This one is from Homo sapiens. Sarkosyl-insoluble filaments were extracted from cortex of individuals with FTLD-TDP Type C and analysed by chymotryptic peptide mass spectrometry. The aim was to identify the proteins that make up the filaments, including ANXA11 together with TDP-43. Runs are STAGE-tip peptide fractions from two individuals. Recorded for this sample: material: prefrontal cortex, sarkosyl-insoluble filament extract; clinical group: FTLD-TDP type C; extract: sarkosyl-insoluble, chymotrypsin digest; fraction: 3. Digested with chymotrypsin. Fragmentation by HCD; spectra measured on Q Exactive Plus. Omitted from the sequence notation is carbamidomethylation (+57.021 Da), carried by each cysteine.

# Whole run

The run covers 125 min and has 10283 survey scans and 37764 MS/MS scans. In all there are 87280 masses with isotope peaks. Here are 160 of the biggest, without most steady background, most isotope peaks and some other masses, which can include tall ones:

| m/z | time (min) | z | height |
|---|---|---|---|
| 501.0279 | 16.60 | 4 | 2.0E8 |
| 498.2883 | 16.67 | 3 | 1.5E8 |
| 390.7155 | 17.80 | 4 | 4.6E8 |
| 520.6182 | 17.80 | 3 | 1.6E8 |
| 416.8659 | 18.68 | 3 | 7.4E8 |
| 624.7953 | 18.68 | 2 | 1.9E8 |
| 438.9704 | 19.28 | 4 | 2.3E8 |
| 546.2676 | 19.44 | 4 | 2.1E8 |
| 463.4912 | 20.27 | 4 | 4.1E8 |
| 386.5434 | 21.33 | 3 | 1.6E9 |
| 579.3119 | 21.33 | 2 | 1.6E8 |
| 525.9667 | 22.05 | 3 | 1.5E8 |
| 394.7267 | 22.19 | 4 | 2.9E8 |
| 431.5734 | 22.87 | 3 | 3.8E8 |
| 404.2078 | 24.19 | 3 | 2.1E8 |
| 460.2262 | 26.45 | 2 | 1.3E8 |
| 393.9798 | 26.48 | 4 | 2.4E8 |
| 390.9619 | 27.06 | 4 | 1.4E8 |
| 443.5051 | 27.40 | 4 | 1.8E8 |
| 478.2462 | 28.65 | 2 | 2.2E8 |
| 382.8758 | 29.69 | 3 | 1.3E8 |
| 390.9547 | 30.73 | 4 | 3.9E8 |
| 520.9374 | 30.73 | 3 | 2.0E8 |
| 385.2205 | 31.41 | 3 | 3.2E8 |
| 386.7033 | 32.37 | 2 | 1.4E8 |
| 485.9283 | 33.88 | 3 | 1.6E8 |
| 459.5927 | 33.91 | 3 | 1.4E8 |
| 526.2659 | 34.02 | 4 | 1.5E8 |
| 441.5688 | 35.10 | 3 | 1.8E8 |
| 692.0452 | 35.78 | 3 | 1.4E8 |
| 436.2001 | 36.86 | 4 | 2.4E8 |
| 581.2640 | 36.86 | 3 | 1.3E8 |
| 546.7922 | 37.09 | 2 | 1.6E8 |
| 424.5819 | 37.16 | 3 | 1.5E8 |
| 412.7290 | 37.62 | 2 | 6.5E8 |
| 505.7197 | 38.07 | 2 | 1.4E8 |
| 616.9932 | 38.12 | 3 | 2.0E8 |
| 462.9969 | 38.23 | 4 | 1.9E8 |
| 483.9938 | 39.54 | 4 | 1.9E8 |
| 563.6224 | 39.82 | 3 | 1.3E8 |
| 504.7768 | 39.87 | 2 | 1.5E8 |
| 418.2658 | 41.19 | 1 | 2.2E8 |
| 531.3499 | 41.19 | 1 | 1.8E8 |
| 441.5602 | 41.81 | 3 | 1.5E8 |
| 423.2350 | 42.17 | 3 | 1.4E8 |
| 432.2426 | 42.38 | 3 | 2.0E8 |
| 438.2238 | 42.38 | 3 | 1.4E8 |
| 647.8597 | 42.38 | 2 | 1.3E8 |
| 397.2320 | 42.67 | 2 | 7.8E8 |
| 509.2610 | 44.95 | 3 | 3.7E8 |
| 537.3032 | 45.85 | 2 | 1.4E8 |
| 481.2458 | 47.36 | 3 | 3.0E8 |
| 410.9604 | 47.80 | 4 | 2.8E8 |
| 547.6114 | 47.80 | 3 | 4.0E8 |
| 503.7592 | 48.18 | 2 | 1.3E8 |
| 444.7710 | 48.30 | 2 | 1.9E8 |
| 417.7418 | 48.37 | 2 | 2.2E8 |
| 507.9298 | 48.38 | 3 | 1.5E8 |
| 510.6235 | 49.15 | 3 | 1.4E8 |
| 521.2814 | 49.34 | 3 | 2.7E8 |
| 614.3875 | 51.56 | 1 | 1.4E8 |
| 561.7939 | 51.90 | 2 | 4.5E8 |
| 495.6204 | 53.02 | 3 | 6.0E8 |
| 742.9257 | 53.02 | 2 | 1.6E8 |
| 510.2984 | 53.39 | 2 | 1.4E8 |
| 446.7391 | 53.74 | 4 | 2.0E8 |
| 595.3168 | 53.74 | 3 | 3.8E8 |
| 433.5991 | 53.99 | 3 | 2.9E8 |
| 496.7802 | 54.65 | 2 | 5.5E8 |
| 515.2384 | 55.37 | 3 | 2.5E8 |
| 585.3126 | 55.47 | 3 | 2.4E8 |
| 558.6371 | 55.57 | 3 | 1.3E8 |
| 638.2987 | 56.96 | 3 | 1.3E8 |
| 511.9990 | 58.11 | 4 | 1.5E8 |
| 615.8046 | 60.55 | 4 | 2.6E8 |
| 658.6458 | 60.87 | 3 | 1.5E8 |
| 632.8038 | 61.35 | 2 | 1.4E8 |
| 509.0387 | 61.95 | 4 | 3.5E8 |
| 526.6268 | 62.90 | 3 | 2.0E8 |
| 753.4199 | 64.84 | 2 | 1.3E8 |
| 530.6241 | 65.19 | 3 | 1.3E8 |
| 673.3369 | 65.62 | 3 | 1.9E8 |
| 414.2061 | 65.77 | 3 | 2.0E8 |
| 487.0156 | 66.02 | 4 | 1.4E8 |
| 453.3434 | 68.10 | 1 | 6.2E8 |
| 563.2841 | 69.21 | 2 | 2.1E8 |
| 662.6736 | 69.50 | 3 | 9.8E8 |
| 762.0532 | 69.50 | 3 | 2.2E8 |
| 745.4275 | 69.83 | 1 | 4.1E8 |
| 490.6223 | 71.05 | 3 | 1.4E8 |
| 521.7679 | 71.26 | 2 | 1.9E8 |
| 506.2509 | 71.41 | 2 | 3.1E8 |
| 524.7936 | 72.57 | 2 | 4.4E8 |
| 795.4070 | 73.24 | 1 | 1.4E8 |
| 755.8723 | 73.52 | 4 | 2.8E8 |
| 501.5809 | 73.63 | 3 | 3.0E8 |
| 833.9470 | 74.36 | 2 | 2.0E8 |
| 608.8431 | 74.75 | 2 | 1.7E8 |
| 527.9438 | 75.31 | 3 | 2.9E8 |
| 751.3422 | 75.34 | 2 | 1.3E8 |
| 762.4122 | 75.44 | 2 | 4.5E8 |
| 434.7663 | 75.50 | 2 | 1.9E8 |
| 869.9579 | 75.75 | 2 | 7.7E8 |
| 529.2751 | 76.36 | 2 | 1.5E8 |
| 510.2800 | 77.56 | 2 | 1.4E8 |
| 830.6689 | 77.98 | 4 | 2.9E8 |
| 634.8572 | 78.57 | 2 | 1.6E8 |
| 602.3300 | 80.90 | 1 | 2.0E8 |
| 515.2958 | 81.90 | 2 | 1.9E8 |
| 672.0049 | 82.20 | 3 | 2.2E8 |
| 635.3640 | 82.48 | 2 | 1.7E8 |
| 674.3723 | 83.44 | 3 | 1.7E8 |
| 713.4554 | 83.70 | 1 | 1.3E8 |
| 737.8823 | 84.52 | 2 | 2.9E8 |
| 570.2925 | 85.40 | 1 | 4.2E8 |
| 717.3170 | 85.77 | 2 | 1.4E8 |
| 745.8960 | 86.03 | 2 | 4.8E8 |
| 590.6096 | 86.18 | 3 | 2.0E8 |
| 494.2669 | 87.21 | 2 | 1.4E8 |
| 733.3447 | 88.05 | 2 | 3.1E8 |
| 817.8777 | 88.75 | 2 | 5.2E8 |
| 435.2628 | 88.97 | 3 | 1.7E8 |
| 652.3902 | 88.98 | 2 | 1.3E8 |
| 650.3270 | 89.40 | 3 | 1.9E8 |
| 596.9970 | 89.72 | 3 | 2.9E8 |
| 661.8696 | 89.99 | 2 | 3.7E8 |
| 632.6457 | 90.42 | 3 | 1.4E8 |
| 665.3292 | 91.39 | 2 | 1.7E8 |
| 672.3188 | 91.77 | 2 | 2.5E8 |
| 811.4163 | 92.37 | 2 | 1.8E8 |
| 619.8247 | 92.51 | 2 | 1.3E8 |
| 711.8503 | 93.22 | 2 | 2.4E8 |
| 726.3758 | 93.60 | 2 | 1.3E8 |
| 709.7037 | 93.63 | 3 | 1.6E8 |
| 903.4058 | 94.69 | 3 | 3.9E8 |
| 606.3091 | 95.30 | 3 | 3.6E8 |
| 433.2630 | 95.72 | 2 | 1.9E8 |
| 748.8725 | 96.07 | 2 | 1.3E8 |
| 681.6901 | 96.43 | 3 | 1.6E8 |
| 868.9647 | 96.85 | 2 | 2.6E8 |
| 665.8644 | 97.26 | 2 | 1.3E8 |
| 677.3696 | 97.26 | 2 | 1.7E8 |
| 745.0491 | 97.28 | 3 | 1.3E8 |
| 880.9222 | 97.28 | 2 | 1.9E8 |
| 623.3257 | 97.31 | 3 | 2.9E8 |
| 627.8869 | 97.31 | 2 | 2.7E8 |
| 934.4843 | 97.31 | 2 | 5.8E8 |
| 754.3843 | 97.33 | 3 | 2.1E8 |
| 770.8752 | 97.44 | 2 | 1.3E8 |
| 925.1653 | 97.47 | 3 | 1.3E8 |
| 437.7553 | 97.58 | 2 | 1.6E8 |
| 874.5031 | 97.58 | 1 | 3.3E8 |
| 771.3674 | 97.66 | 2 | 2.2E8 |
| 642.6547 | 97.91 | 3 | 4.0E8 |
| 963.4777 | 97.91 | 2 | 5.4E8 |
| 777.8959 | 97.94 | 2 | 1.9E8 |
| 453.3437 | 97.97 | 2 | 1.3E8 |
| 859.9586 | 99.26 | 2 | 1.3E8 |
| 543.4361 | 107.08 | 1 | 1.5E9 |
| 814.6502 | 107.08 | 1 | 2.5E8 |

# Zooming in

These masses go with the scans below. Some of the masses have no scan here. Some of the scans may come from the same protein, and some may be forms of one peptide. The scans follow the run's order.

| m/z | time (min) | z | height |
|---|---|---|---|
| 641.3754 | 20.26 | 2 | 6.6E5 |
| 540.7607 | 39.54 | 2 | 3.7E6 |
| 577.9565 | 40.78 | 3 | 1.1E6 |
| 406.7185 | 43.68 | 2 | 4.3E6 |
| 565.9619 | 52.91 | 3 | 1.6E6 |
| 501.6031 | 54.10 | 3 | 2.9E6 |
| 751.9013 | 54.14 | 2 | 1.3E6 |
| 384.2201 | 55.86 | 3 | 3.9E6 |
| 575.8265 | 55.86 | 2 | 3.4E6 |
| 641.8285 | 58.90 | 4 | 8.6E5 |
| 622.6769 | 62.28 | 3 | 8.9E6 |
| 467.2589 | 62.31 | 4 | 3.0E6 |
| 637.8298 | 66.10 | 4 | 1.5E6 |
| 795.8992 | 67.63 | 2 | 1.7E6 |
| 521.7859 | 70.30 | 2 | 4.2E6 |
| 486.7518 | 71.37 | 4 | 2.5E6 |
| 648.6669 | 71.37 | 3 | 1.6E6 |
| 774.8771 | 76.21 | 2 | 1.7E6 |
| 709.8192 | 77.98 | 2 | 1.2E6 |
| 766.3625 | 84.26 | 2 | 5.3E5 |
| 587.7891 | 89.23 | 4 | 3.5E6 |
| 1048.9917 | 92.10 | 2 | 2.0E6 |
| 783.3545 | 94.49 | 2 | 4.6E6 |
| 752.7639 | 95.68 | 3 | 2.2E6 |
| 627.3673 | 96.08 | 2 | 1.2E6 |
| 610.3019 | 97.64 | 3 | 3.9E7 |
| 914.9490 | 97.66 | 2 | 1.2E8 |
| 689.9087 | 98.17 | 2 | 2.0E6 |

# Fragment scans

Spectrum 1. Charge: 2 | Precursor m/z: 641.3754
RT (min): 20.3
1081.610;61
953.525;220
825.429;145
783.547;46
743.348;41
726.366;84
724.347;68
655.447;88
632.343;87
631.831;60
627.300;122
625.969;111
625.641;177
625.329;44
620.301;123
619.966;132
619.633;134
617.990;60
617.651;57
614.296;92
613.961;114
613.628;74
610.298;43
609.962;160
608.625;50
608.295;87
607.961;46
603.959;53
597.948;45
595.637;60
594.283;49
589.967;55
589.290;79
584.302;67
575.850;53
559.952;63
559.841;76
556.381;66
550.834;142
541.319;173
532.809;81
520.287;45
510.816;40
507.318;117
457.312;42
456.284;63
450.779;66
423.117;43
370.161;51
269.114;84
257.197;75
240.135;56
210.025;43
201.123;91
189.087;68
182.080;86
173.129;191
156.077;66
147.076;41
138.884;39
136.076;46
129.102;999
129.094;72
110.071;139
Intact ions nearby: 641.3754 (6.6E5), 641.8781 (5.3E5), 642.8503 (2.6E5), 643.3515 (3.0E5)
Fragment ions: 953.525 -> y8 | 173.129 -> a2 | 541.319 -> y9²⁺ | 825.429 -> y7 | 550.834 -> b10²⁺ | 627.300 -> y5 | 507.318 -> b9²⁺ | 201.123 -> b2 | 655.447 -> b6 | 182.080 -> y1 | 726.366 -> y6 | 269.114 -> y2 | 532.809 -> y9-NH3²⁺ | 556.381 -> b5 | 456.284 -> VVKE internal | 1081.610 -> y9 | 370.161 -> y3 | 783.547 -> b7 | 136.076 -> Y immonium | 457.312 -> b4
Call: SLKKVVKETSY, almost certain

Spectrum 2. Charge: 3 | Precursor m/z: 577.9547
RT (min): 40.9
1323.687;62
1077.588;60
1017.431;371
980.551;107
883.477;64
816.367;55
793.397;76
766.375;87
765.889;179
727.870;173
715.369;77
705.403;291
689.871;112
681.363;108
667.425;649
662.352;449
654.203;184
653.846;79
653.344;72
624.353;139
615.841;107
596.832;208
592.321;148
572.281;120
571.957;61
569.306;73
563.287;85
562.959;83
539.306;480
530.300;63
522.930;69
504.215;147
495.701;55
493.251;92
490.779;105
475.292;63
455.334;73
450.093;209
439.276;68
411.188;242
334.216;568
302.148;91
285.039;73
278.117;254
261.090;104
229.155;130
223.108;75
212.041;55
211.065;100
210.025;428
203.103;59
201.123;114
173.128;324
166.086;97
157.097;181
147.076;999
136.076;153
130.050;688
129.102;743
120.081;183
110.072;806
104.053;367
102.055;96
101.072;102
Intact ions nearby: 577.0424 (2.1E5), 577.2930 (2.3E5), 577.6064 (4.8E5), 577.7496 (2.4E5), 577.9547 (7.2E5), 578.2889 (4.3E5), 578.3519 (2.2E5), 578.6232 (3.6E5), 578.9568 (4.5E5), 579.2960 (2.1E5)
Fragment ions: 147.076 -> y1 | 129.102 -> b2²⁺ | 130.050 -> y1-NH3 | 662.352 -> b11²⁺ | 104.053 -> M immonium | 278.117 -> y2 | 596.832 -> b10²⁺ | 727.870 -> b12²⁺ | 136.076 -> Y immonium | 572.281 -> prec-NH3³⁺ | 261.090 -> y2-NH3 | 101.072 -> Q immonium | 102.055 -> E immonium | 653.846 -> b11-H2O²⁺+i | 793.397 -> b13²⁺ | 455.334 -> b4 | 653.344 -> b11-H2O²⁺ | 1323.687 -> b11
Call: KKVVKETSYEMMMQ, highly likely

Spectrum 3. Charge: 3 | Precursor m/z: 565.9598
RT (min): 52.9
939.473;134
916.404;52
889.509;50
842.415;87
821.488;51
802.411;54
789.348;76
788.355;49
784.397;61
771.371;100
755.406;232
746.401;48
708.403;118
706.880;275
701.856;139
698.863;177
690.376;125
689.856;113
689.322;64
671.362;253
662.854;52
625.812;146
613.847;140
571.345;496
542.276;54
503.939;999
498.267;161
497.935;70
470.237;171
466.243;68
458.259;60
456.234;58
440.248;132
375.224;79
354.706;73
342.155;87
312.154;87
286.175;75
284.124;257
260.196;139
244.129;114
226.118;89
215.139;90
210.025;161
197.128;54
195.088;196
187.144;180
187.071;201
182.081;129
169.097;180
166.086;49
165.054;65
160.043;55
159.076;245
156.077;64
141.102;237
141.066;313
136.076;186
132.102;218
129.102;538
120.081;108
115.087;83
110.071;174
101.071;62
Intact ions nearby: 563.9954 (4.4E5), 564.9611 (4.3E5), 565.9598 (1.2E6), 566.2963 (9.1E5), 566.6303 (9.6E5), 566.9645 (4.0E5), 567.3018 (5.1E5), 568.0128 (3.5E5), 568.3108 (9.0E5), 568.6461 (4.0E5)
Fragment ions: 503.939 -> y13³⁺ | 571.345 -> y5 | 706.880 -> y12²⁺ | 284.124 -> b3 | 671.362 -> y11²⁺ | 159.076 -> a2 | 755.406 -> y13²⁺ | 132.102 -> y1 | 187.071 -> b2 | 136.076 -> Y immonium | 110.071 -> H immonium | 613.847 -> y10²⁺ | 260.196 -> y2 | 440.248 -> PVDK internal | 708.403 -> y6 | 312.154 -> PVD internal | 375.224 -> y3 | 286.175 -> y5²⁺ | 354.706 -> y6²⁺ | 689.322 -> PADYNK internal | 662.854 -> y11-NH3²⁺ | 821.488 -> y7 | 746.401 -> y13-H2O²⁺
Call: ADPADYNKIHPVDKL, almost certain

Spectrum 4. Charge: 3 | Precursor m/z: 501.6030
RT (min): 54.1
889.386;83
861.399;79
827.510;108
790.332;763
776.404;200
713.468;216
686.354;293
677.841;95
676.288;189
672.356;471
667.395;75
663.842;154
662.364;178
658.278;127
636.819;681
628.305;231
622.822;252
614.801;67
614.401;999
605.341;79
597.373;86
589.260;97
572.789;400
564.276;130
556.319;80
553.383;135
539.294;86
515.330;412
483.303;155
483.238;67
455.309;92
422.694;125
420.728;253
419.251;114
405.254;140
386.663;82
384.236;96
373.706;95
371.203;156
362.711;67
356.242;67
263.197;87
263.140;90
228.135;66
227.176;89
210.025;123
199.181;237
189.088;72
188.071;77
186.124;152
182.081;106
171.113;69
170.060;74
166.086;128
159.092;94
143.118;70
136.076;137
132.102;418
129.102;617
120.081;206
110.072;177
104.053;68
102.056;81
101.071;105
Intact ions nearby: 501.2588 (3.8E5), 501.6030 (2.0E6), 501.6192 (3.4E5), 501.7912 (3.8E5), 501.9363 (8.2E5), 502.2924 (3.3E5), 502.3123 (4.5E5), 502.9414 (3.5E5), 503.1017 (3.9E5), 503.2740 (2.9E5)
Fragment ions: 614.401 -> y5 | 790.332 -> b7 | 636.819 -> b11²⁺ | 132.102 -> y1 | 515.330 -> y4 | 572.789 -> b10²⁺ | 686.354 -> b12²⁺ | 628.305 -> b11-NH3²⁺ | 713.468 -> y6 | 676.288 -> b6 | 483.303 -> VVRQ internal | 564.276 -> b10-NH3²⁺ | 658.278 -> b6-H2O | 827.510 -> y7 | 101.071 -> Q immonium | 589.260 -> b5 | 384.236 -> VRQ internal | 677.841 -> b12-NH3²⁺ | 597.373 -> y5-NH3 | 386.663 -> b7-H2O²⁺ | 102.056 -> E immonium | 189.088 -> a2 | 228.135 -> QV internal
Call: SERDTSNVVRQVL, almost certain

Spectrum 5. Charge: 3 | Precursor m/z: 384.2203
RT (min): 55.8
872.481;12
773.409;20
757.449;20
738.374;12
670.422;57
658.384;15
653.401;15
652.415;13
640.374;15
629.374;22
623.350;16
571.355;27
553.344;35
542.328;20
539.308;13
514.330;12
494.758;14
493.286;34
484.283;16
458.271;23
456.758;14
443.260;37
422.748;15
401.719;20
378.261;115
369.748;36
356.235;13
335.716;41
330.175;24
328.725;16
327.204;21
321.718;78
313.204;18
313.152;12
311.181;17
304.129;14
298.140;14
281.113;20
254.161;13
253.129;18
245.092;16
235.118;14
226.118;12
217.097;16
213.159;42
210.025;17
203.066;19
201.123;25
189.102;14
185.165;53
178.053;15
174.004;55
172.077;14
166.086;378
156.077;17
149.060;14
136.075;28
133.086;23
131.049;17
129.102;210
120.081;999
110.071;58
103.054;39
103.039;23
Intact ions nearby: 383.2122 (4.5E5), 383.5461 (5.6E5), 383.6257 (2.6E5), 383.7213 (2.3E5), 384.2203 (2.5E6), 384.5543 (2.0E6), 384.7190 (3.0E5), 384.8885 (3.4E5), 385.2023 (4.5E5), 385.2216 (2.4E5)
Fragment ions: 120.081 -> F immonium | 166.086 -> y1 | 670.422 -> b6 | 185.165 -> IV-CO internal | 213.159 -> IV internal | 335.716 -> b6²⁺ | 443.260 -> NSKI internal | 553.344 -> b5-H2O | 493.286 -> b9²⁺ | 571.355 -> b5 | 201.123 -> IS internal | 330.175 -> b3 | 458.271 -> b4 | 327.204 -> b6-NH3²⁺ | 281.113 -> y2 | 203.066 -> SD internal | 484.283 -> b9-H2O²⁺ | 653.401 -> b6-NH3 | 652.415 -> b6-H2O | 226.118 -> b2-NH3 | 313.152 -> b3-NH3
Call: KNSKIVISDF, almost certain

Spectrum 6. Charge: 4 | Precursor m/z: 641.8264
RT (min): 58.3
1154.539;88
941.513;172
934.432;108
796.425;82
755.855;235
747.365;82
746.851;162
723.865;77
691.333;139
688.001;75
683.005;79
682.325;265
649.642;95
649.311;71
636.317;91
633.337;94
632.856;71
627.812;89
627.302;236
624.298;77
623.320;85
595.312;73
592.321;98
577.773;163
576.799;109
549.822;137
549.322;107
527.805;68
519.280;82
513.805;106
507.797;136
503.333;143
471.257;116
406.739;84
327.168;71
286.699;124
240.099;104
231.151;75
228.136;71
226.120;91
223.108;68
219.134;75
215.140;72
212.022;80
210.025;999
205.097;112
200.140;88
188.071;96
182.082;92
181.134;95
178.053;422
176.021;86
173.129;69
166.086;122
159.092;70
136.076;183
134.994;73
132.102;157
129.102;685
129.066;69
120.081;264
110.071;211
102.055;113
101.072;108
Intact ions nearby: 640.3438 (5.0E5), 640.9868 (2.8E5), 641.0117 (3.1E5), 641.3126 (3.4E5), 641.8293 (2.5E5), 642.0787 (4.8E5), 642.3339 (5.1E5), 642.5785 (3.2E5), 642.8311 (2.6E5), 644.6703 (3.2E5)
Fragment ions: 129.102 -> b2²⁺ | 682.325 -> y12-H2O²⁺ | 120.081 -> F immonium | 627.302 -> y11²⁺ | 755.855 -> y13²⁺ | 941.513 -> b8 | 577.773 -> y10²⁺ | 746.851 -> y13-H2O²⁺ | 132.102 -> y1 | 503.333 -> b4 | 691.333 -> y12²⁺ | 471.257 -> b8²⁺ | 102.055 -> E immonium | 101.072 -> Q immonium | 934.432 -> y16²⁺ | 592.321 -> b10²⁺ | 1154.539 -> y10 | 406.739 -> b7²⁺ | 519.280 -> b9-NH3²⁺ | 688.001 -> y18³⁺ | 219.134 -> y2 | 595.312 -> y5 | 527.805 -> b9²⁺
Call: KKVFPPDEIEQVSNKDDM(ox)KTSL, almost certain

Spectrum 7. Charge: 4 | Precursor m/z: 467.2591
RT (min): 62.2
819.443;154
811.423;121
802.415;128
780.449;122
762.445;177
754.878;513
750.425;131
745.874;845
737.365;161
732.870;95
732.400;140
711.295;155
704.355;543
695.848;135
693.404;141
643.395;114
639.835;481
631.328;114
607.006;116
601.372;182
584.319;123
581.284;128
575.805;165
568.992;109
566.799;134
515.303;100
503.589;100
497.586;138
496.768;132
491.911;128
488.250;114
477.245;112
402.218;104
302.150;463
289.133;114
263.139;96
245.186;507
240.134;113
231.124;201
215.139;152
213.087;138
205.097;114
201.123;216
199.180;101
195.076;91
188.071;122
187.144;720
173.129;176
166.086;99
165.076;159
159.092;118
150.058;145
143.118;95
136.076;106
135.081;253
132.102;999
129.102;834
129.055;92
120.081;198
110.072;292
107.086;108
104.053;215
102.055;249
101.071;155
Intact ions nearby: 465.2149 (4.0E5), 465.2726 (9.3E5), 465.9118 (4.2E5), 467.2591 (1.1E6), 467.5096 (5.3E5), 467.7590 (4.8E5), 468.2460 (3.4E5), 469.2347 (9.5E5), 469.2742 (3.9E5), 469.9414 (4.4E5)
Fragment ions: 132.102 -> y1 | 745.874 -> b13-H2O²⁺ | 704.355 -> b12²⁺ | 754.878 -> b13²⁺ | 245.186 -> y2 | 639.835 -> b11²⁺ | 110.072 -> H immonium | 102.055 -> E immonium | 762.445 -> b6-H2O | 575.805 -> b10²⁺ | 101.071 -> Q immonium | 215.139 -> b5³⁺ | 213.087 -> PN(deam) internal | 695.848 -> b12-NH3²⁺ | 566.799 -> b10-H2O²⁺ | 496.768 -> b8²⁺ | 802.415 -> b14-H2O²⁺ | 780.449 -> b6 | 811.423 -> b14²⁺ | 631.328 -> b11-NH3²⁺ | 643.395 -> b5 | 289.133 -> b2 | 402.218 -> b3 | 515.303 -> b4 | 503.589 -> b13³⁺
Call: KCIIKHPN(deam)GTQETILL, highly likely

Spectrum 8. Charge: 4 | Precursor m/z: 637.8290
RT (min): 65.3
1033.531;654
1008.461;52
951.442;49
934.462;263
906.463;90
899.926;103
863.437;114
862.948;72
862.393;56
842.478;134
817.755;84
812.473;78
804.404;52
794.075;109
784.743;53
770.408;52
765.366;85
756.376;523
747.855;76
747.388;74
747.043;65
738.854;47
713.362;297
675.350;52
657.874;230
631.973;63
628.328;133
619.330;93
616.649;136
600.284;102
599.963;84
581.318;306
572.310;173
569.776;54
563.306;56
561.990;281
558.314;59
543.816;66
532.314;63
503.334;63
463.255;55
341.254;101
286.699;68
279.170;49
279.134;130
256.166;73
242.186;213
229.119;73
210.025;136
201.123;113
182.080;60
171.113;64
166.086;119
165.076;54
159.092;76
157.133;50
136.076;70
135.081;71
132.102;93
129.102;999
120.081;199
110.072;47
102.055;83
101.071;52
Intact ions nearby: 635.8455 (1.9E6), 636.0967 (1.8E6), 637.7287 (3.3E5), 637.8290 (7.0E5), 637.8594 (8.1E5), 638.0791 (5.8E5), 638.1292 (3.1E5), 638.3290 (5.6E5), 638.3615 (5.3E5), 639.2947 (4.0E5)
Relative to scan 6, the neutral mass is about 15.99 Da lighter. Shared peaks include that scan's b2²⁺, b4 and y1. Moved by the same mass, divided by the ion's charge: scan 6's y10²⁺ to 569.776, y13²⁺ to 747.855.
Fragment ions: 129.102 -> b2²⁺ | 120.081 -> F immonium | 201.123 -> y2-H2O | 132.102 -> y1 | 102.055 -> E immonium | 812.473 -> b7 | 747.855 -> y13²⁺ | 503.334 -> b4 | 569.776 -> y10²⁺ | 804.404 -> y14²⁺ | 101.071 -> Q immonium | 738.854 -> y13-H2O²⁺
Call: KKVFPPDEIEQVSNKDDMKTSL, highly likely

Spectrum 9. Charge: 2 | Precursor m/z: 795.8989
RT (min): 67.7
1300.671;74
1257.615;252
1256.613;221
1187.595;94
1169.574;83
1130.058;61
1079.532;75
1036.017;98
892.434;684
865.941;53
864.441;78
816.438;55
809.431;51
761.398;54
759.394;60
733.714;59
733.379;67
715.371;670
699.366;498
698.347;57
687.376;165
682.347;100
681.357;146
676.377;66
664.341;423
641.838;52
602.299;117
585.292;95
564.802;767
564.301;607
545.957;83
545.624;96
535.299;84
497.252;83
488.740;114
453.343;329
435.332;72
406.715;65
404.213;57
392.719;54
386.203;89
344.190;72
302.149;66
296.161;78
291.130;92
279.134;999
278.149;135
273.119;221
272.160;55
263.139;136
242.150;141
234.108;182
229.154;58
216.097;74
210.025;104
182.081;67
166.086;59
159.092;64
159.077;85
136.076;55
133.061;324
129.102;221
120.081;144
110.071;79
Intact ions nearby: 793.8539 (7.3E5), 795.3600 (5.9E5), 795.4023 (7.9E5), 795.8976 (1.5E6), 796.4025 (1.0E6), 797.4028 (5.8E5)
Fragment ions: 892.434 -> b8 | 699.366 -> y7 | 664.341 -> b6 | 133.061 -> y1 | 273.119 -> y3-H2O | 234.108 -> y2 | 681.357 -> y7-H2O | 242.150 -> b2 | 278.149 -> PPT-H2O internal | 682.347 -> y7-NH3 | 585.292 -> y6-NH3 | 1187.595 -> b11 | 291.130 -> y3 | 386.203 -> y4-H2O | 535.299 -> b5 | 1169.574 -> b11-H2O | 110.071 -> H immonium | 296.161 -> PPT internal | 864.441 -> a8 | 1300.671 -> b12 | 216.097 -> y2-H2O | 404.213 -> y4 | 272.160 -> TLG internal | 761.398 -> b7 | 641.838 -> b12-H2O²⁺
Call: IQVGHEPMPPTLGTN, almost certain

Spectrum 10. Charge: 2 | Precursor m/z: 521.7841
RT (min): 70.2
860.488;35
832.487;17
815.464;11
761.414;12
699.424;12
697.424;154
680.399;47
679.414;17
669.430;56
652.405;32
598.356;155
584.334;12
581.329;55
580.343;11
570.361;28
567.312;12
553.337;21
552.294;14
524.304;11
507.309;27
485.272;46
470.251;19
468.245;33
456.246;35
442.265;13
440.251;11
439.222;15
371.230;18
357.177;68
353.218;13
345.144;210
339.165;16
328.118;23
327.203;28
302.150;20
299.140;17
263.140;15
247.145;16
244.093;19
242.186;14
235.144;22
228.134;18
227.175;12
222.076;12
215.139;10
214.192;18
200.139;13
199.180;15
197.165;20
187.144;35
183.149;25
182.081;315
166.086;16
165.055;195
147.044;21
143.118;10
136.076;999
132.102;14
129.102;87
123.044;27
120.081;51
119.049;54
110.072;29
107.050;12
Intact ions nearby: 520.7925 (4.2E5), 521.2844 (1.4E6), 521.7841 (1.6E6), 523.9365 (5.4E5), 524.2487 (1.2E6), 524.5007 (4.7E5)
Fragment ions: 136.076 -> Y immonium | 182.081 -> y1 | 345.144 -> y2 | 598.356 -> b5 | 697.424 -> b6 | 357.177 -> LEN internal | 669.430 -> a6 | 581.329 -> b5-NH3 | 680.399 -> b6-NH3 | 485.272 -> b4 | 456.246 -> ENLV internal | 860.488 -> b7 | 468.245 -> b4-NH3 | 570.361 -> a5 | 327.203 -> NLV internal | 235.144 -> VY-CO internal | 244.093 -> EN internal | 228.134 -> NL internal | 371.230 -> b3 | 214.192 -> a2 | 679.414 -> b6-H2O | 832.487 -> a7 | 339.165 -> LEN-H2O internal | 263.140 -> VY internal | 242.186 -> b2 | 353.218 -> b3-H2O | 200.139 -> NL-CO internal | 580.343 -> b5-H2O
Call: KLENLVYY via the M+1 peak, almost certain

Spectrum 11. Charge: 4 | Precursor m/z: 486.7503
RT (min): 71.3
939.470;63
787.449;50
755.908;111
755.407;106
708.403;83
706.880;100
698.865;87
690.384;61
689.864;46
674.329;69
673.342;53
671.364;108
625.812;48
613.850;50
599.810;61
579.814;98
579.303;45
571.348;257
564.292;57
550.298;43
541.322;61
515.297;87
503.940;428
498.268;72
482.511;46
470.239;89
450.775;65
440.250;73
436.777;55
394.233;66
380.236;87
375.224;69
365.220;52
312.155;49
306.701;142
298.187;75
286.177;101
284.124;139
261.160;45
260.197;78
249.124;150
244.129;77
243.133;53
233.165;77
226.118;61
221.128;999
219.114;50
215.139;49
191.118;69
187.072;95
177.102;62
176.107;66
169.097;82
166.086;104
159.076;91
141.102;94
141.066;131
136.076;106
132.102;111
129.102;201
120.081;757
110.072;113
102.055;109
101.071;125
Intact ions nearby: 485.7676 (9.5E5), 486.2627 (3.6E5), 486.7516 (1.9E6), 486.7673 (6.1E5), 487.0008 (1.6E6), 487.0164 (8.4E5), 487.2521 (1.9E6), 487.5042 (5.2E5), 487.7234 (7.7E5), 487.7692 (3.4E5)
Relative to scan 3, the neutral mass is about 248.11 Da heavier. Shared peaks include that scan's y5, y5²⁺, y6, y10²⁺, y11²⁺, y12²⁺, y13²⁺ and y13³⁺.
Fragment ions: 221.128 -> a2 | 120.081 -> F immonium | 503.940 -> y13³⁺ | 571.348 -> y5 | 249.124 -> b2 | 284.124 -> ADP internal | 110.072 -> H immonium | 132.102 -> y1 | 755.908 -> y13²⁺+i | 671.364 -> y11²⁺ | 755.407 -> y13²⁺ | 136.076 -> Y immonium | 286.177 -> y5²⁺ | 706.880 -> y12²⁺ | 187.072 -> AD internal | 141.102 -> PA-CO internal | 159.076 -> AD-CO internal | 708.403 -> y6 | 169.097 -> PA internal | 260.197 -> y2 | 244.129 -> DK internal | 440.250 -> PVDK internal | 191.118 -> FA-CO internal | 375.224 -> y3 | 219.114 -> FA internal | 613.850 -> y10²⁺ | 312.155 -> PVD internal
Call: TFADPADYNKIHPVDKL, almost certain

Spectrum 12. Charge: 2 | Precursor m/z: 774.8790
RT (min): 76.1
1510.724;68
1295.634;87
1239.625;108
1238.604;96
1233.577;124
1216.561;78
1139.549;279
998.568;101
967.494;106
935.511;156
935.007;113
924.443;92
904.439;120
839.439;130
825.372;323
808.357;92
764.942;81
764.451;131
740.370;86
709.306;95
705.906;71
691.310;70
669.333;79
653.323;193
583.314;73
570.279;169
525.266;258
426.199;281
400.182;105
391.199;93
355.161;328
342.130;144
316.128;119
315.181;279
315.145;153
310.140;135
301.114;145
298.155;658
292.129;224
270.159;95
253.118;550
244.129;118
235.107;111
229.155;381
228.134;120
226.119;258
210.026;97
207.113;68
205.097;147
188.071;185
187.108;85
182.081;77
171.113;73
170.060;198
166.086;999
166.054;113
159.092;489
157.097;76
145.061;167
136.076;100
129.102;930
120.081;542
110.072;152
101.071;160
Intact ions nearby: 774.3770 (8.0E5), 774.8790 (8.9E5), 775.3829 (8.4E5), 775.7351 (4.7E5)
Fragment ions: 166.086 -> y1 | 129.102 -> VG-CO internal | 298.155 -> b2-NH3 | 253.118 -> y2 | 120.081 -> F immonium | 159.092 -> W immonium | 355.161 -> PQE internal | 426.199 -> PQEA internal | 315.181 -> b2 | 1139.549 -> b10 | 525.266 -> PQEAV internal | 226.119 -> PQ internal | 292.129 -> y3-H2O | 653.323 -> PQEAVQ internal | 570.279 -> b10²⁺ | 145.061 -> GS internal | 101.071 -> Q immonium | 301.114 -> QGD internal | 310.140 -> y3 | 839.439 -> b7 | 1233.577 -> y12 | 228.134 -> VQ internal | 244.129 -> VGS internal | 235.107 -> y2-H2O | 967.494 -> b8 | 400.182 -> VQGD internal | 1238.604 -> b11 | 709.306 -> y7 | 391.199 -> y4-H2O | 1295.634 -> b12 | 740.370 -> b6 | 669.333 -> b5 | 1216.561 -> y12-NH3 | 157.097 -> VG internal | 171.113 -> AV internal | 691.310 -> y7-H2O
Call: WKPQEAVQGDVGSF via the M+1 peak, almost certain

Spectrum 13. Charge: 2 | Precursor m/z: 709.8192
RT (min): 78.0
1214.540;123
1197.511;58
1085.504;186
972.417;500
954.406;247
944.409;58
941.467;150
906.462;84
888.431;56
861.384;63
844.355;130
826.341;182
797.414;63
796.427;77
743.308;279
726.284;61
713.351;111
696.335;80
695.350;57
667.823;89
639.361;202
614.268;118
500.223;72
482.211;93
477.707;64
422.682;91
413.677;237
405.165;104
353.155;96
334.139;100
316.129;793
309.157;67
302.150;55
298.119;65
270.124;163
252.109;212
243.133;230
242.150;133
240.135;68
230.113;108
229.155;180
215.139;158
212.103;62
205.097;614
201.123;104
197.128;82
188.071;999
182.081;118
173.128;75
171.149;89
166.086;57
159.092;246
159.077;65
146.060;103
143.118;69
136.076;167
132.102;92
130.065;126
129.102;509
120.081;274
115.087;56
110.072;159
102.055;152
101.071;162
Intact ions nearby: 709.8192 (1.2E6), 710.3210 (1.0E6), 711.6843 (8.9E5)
Fragment ions: 316.129 -> y2-H2O | 205.097 -> y1 | 972.417 -> b8 | 743.308 -> b6 | 120.081 -> F immonium | 954.406 -> b8-H2O | 159.092 -> W immonium | 413.677 -> b7-H2O²⁺ | 243.133 -> IE internal | 252.109 -> b2 | 1085.504 -> b9 | 826.341 -> b7-H2O | 101.071 -> Q immonium | 110.072 -> H immonium | 215.139 -> IE-CO internal | 102.055 -> E immonium | 242.150 -> QI internal | 844.355 -> b7 | 1214.540 -> b10 | 614.268 -> b5 | 230.113 -> TQ internal | 334.139 -> y2 | 353.155 -> b3 | 482.211 -> b4-H2O | 422.682 -> b7²⁺ | 500.223 -> b4 | 477.707 -> b8-H2O²⁺ | 212.103 -> TQ-H2O internal | 726.284 -> b6-NH3 | 1197.511 -> b10-NH3
Call: NHTFNETQIEW, almost certain

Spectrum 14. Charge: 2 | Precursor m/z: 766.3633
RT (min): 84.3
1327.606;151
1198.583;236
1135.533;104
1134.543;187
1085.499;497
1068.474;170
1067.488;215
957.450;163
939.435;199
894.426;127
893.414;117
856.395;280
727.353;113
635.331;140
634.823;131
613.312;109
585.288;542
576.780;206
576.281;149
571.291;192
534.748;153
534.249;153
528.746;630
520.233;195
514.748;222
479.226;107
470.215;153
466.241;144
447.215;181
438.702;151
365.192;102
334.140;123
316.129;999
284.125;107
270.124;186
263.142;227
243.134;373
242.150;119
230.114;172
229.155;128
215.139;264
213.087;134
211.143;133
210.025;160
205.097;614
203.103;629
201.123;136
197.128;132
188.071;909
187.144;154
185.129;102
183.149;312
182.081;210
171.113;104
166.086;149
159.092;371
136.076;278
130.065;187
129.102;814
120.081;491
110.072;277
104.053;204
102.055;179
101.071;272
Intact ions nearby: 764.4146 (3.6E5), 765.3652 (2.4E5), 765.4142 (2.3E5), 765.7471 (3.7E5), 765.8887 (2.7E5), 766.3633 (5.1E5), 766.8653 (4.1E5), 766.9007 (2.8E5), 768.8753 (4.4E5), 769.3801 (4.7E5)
Compared with scan 13, this peptide measures about 113.09 Da heavier. The peaks in common include that scan's y1 and y2. Moved by the same mass: that scan's b2 to 365.192 (b3 here), b3 to 466.241 (b4 here), b4 to 613.312 (b5 here), b5 to 727.353 (b6 here), b6 to 856.395 (b7 here).
Fragment ions: 316.129 -> y2-H2O | 205.097 -> y1 | 1085.499 -> b9 | 120.081 -> F immonium | 159.092 -> W immonium | 856.395 -> b7 | 110.072 -> H immonium | 101.071 -> Q immonium | 1198.583 -> b10 | 1067.488 -> b9-H2O | 939.435 -> b8-H2O | 102.055 -> E immonium | 1068.474 -> b9-NH3 | 957.450 -> b8 | 470.215 -> b8-H2O²⁺ | 534.748 -> b9-NH3²⁺ | 534.249 -> b9-H2O²⁺ | 466.241 -> b4 | 334.140 -> y2 | 727.353 -> b6 | 613.312 -> b5 | 479.226 -> b8²⁺ | 365.192 -> b3
Call: LNHTFNETQIEW, almost certain

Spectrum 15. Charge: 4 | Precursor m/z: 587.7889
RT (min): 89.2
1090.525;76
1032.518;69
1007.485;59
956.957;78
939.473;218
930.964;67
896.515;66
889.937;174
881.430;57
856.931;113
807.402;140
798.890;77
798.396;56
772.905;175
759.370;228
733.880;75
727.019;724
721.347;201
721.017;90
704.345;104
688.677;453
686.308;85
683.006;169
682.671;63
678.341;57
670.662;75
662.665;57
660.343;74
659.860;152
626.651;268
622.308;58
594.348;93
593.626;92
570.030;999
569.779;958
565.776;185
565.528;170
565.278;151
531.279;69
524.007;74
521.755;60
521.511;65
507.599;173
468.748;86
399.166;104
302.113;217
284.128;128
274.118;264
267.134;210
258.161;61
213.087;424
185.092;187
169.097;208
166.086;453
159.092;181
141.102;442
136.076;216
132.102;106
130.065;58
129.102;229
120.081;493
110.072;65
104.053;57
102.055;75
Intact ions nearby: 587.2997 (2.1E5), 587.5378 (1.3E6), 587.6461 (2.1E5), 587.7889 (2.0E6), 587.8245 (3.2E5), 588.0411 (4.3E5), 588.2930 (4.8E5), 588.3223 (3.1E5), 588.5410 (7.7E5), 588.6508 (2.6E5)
Fragment ions: 570.030 -> y18⁴⁺+i | 569.779 -> y18⁴⁺ | 727.019 -> y17³⁺ | 120.081 -> F immonium | 688.677 -> y16³⁺ | 166.086 -> y1 | 141.102 -> a2 | 213.087 -> PD internal | 626.651 -> y15³⁺ | 274.118 -> DW-CO internal | 759.370 -> y18³⁺ | 939.473 -> y15²⁺ | 302.113 -> DW internal | 267.134 -> y2 | 169.097 -> b2 | 185.092 -> PD-CO internal | 159.092 -> W immonium | 889.937 -> y14²⁺ | 507.599 -> y12³⁺ | 284.128 -> b3 | 399.166 -> PDW internal | 593.626 -> y14³⁺ | 468.748 -> y7²⁺ | 102.055 -> E immonium | 1032.518 -> y16²⁺ | 930.964 -> y15-NH3²⁺ | 881.430 -> y14-NH3²⁺
Call: APDWVEELREADRQKEQTF via the M+1 peak, almost certain

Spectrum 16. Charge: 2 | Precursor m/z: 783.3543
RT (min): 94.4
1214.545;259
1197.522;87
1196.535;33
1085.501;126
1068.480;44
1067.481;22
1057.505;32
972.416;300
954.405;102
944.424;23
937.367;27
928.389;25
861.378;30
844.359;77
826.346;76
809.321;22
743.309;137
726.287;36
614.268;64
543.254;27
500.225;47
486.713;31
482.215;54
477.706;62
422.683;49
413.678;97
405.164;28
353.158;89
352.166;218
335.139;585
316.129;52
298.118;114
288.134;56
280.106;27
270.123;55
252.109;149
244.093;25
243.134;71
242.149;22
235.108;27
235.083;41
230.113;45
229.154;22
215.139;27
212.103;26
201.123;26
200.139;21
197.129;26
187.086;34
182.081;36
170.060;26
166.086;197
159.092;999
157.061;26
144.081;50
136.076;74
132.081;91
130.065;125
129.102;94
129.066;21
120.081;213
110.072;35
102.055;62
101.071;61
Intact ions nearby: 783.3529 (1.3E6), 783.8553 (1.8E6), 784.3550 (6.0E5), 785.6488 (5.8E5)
Relative to scan 13, the neutral mass is about 147.07 Da heavier. Shared peaks include that scan's b4, b5, b6, b7, b7²⁺, b8, b9 and b10. Shifted by that mass: that scan's y1 to 352.166 (y2 here).
Fragment ions: 159.092 -> W immonium | 972.416 -> b8 | 1214.545 -> b10 | 352.166 -> y2 | 120.081 -> F immonium | 166.086 -> y1 | 252.109 -> b2 | 743.309 -> b6 | 1085.501 -> b9 | 298.118 -> EW-H2O internal | 954.405 -> b8-H2O | 413.678 -> b7-H2O²⁺ | 353.158 -> b3 | 1197.522 -> b10-NH3 | 844.359 -> b7 | 826.346 -> b7-H2O | 243.134 -> IE internal | 614.268 -> b5 | 477.706 -> b8-H2O²⁺ | 102.055 -> E immonium | 101.071 -> Q immonium | 288.134 -> EW-CO internal | 482.215 -> b4-H2O | 316.129 -> EW internal | 422.683 -> b7²⁺ | 500.225 -> b4 | 230.113 -> TQ internal | 1068.480 -> b9-NH3 | 235.083 -> b2-NH3 | 726.287 -> b6-NH3 | 110.072 -> H immonium | 1196.535 -> b10-H2O | 1057.505 -> a9 | 486.713 -> b8²⁺ | 215.139 -> IE-CO internal | 543.254 -> b9²⁺ | 212.103 -> TQ-H2O internal | 244.093 -> NE internal | 944.424 -> a8 | 242.149 -> QI internal | 1067.481 -> b9-H2O
Call: NHTFNETQIEWF, almost certain

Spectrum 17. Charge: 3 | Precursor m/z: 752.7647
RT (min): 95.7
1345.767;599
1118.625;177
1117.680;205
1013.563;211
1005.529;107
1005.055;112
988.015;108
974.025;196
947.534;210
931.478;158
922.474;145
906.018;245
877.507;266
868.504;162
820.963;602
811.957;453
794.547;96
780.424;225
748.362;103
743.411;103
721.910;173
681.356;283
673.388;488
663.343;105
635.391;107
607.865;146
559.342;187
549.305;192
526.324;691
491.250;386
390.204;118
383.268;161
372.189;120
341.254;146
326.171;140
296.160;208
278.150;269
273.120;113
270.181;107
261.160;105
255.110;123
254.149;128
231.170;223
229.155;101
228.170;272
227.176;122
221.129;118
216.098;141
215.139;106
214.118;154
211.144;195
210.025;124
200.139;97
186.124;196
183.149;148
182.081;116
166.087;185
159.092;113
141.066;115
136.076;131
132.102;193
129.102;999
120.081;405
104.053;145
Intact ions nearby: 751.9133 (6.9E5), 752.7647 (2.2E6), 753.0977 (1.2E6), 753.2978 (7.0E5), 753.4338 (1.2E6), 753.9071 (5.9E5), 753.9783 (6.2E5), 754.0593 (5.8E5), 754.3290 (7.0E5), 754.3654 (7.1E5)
Fragment ions: 820.963 -> b15²⁺ | 1345.767 -> b12 | 673.388 -> b12²⁺ | 811.957 -> b15-H2O²⁺ | 228.170 -> b2 | 278.150 -> PPT-H2O internal | 877.507 -> b16²⁺ | 906.018 -> b17²⁺ | 231.170 -> y2 | 1013.563 -> b19²⁺ | 947.534 -> b18-H2O²⁺ | 296.160 -> PPT internal | 1117.680 -> b10 | 211.144 -> b2-NH3 | 132.102 -> y1 | 559.342 -> b10²⁺ | 721.910 -> b13²⁺ | 868.504 -> b16-H2O²⁺ | 607.865 -> b11²⁺ | 341.254 -> b3 | 104.053 -> M immonium | 255.110 -> GTN-H2O internal | 372.189 -> GTNV internal | 273.120 -> GTN internal | 1005.055 -> b19-NH3²⁺ | 794.547 -> b7
Call: VKLLIQVGHEPMPPTLGTNVL, almost certain

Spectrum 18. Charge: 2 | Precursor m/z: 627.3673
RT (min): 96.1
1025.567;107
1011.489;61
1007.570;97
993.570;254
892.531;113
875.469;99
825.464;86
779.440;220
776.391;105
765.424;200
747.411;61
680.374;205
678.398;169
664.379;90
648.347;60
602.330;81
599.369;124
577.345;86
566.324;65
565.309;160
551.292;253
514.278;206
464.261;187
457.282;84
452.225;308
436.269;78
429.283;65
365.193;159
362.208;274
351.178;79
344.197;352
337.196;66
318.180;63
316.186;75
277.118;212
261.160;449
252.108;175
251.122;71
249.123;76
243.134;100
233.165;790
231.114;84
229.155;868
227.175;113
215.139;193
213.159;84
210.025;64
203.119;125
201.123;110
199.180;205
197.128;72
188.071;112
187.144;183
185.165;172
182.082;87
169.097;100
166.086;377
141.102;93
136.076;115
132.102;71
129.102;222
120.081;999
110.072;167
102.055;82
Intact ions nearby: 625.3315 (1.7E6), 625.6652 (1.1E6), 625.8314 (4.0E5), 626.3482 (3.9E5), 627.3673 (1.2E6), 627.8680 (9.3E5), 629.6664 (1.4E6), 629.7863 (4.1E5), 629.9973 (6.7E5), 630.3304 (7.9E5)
Fragment ions: 120.081 -> F immonium | 229.155 -> y2 | 233.165 -> a2 | 261.160 -> b2 | 344.197 -> b3-H2O | 362.208 -> b3 | 993.570 -> y10 | 779.440 -> y8 | 680.374 -> y7 | 215.139 -> TL internal | 187.144 -> TL-CO internal | 252.108 -> GGH internal | 185.165 -> LV-CO internal | 110.072 -> H immonium | 365.193 -> GGHI internal | 892.531 -> y9 | 201.123 -> IS internal | 1025.567 -> b10 | 1007.570 -> b10-H2O | 825.464 -> b8 | 231.114 -> FT-H2O internal | 457.282 -> b4-H2O | 213.159 -> LV internal | 351.178 -> VGGH internal | 249.123 -> FT internal | 316.186 -> y3 | 197.128 -> TL-H2O internal | 132.102 -> y1 | 566.324 -> y5
Call: IFTLVGGHISPL, almost certain

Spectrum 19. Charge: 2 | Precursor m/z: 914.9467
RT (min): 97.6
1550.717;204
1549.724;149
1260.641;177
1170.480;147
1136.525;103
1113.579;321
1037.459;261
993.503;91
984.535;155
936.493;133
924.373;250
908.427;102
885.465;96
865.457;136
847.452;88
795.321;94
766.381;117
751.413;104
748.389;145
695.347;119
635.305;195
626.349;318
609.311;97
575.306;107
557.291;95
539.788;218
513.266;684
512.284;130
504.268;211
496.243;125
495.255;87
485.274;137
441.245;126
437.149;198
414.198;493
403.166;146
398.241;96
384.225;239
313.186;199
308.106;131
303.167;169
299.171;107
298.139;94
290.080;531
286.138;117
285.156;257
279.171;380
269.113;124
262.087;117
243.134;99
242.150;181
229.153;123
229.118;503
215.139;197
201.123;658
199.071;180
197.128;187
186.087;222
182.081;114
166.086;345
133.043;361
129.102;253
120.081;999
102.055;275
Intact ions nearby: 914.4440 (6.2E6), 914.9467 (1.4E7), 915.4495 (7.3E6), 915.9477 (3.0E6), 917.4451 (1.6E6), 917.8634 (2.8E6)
Fragment ions: 120.081 -> F immonium | 513.266 -> b5 | 201.123 -> a2 | 290.080 -> CE internal | 229.118 -> b2 | 414.198 -> b4 | 279.171 -> y2 | 133.043 -> C(cam) immonium | 166.086 -> y1 | 1113.579 -> b10 | 626.349 -> b6 | 102.055 -> E immonium | 285.156 -> GQV internal | 186.087 -> GQ internal | 1550.717 -> b13+i | 437.149 -> EFC internal | 215.139 -> EI-CO internal | 1260.641 -> b11 | 984.535 -> b9 | 1549.724 -> b13 | 403.166 -> CEI internal | 485.274 -> a5 | 308.106 -> FC internal | 496.243 -> b5-NH3 | 262.087 -> CE-CO internal | 286.138 -> b3 | 299.171 -> LGQ internal | 243.134 -> EI internal | 398.241 -> LGQV internal | 557.291 -> b10²⁺ | 495.255 -> b5-H2O
Call: DLGQVIKTEEFCEIF via the M+1 peak, almost certain

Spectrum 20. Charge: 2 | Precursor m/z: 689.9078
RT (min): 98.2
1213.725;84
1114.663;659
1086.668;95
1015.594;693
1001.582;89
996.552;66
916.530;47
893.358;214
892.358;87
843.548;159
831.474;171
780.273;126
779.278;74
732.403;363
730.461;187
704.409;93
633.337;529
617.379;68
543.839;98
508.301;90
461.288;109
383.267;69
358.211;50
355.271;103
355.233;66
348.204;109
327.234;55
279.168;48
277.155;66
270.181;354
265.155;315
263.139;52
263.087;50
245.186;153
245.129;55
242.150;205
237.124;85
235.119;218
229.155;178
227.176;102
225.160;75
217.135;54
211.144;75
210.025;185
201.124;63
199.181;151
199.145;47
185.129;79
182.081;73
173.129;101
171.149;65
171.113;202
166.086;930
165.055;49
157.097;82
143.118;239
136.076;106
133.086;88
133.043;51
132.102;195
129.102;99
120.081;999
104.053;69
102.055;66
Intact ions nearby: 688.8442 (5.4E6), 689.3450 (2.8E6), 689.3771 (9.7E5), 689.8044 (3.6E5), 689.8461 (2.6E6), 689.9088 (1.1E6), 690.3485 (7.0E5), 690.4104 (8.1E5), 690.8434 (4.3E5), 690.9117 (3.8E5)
Fragment ions: 120.081 -> F immonium | 166.086 -> y1 | 1015.594 -> b10 | 1114.663 -> b11 | 633.337 -> PHLLGD internal | 270.181 -> b3 | 265.155 -> y2 | 143.118 -> GL-CO internal | 235.119 -> PH internal | 171.113 -> GL internal | 730.461 -> b7 | 843.548 -> b8 | 199.181 -> LI-CO internal | 461.288 -> LIPH internal | 348.204 -> IPH internal | 355.271 -> a4 | 227.176 -> LI internal | 129.102 -> a2 | 1086.668 -> a11 | 508.301 -> b10²⁺ | 1213.725 -> b12 | 157.097 -> b2 | 211.144 -> IP internal | 383.267 -> b4 | 617.379 -> b6 | 996.552 -> y9 | 171.149 -> VV-CO internal | 199.145 -> VV internal
Call: VGLIPHLLGDVVF, almost certain

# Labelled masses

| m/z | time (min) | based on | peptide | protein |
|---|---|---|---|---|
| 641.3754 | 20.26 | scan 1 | SLKKVVKETSY | MTCH1 |
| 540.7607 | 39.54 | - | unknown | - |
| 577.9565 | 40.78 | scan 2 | KKVVKETSYEMMMQ | MTCH1 |
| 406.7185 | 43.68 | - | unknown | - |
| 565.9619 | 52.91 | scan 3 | ADPADYNKIHPVDKL | ACO2 |
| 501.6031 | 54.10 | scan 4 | SERDTSNVVRQVL | CAMKV |
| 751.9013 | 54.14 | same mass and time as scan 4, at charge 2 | SERDTSNVVRQVL | CAMKV |
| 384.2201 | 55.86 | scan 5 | KNSKIVISDF | CAMKV |
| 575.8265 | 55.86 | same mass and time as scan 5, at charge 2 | KNSKIVISDF | CAMKV |
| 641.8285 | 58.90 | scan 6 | KKVFPPDEIEQVSNKDDM(ox)KTSL | MTCH1 |
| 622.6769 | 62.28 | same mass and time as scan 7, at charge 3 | KCIIKHPN(deam)GTQETILL | ACO2 |
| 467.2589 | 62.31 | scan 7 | KCIIKHPN(deam)GTQETILL | ACO2 |
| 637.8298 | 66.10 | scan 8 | KKVFPPDEIEQVSNKDDMKTSL | MTCH1 |
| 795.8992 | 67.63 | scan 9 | IQVGHEPMPPTLGTN | MTCH1 |
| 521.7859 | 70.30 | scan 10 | KLENLVYY via the M+1 peak | CAMKV |
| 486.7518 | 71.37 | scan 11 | TFADPADYNKIHPVDKL | ACO2 |
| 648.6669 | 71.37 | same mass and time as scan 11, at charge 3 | TFADPADYNKIHPVDKL | ACO2 |
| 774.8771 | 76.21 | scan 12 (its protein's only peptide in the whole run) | WKPQEAVQGDVGSF via the M+1 peak | ILVBL (rests on one peptide) |
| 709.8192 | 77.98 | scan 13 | NHTFNETQIEW | ACO2 |
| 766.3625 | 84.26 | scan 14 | LNHTFNETQIEW | ACO2 |
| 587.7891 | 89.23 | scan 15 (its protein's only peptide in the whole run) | APDWVEELREADRQKEQTF via the M+1 peak | ILVBL (rests on one peptide) |
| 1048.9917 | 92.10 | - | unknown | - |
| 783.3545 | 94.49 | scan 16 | NHTFNETQIEWF | ACO2 |
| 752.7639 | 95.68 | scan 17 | VKLLIQVGHEPMPPTLGTNVL | MTCH1 |
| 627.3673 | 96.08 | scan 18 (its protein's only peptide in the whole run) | IFTLVGGHISPL | ILVBL (rests on one peptide) |
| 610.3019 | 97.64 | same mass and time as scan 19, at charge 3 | DLGQVIKTEEFCEIF via the M+1 peak | CAMKV |
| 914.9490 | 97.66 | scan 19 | DLGQVIKTEEFCEIF via the M+1 peak | CAMKV |
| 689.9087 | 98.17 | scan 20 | VGLIPHLLGDVVF | MTCH1 |

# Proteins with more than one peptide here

- Scans 1, 2, 6, 8, 9, 17 and 20: 6 peptides of Mitochondrial carrier homolog 1 (MTCH1, Q9NZJ7). These scans cover residues 102-122, 170-205 and 254-266 of its 389 residues.
- Scans 3, 7, 11, 13, 14 and 16: 6 peptides of Aconitate hydratase, mitochondrial (ACO2, Q99798). These scans cover residues 708-724 and 739-766 of its 780 residues.
- Scans 4, 5, 10 and 19: 4 peptides of CaM kinase-like vesicle-associated protein (CAMKV, Q8NCB2). These scans cover residues 25-39, 118-130, 147-154 and 158-167 of its 501 residues.
- Scans 12, 15 and 18: 3 peptides of 2-hydroxyacyl-CoA lyase 2 (ILVBL, A1L0T0). These scans cover residues 70-81, 388-401 and 415-433 of its 632 residues.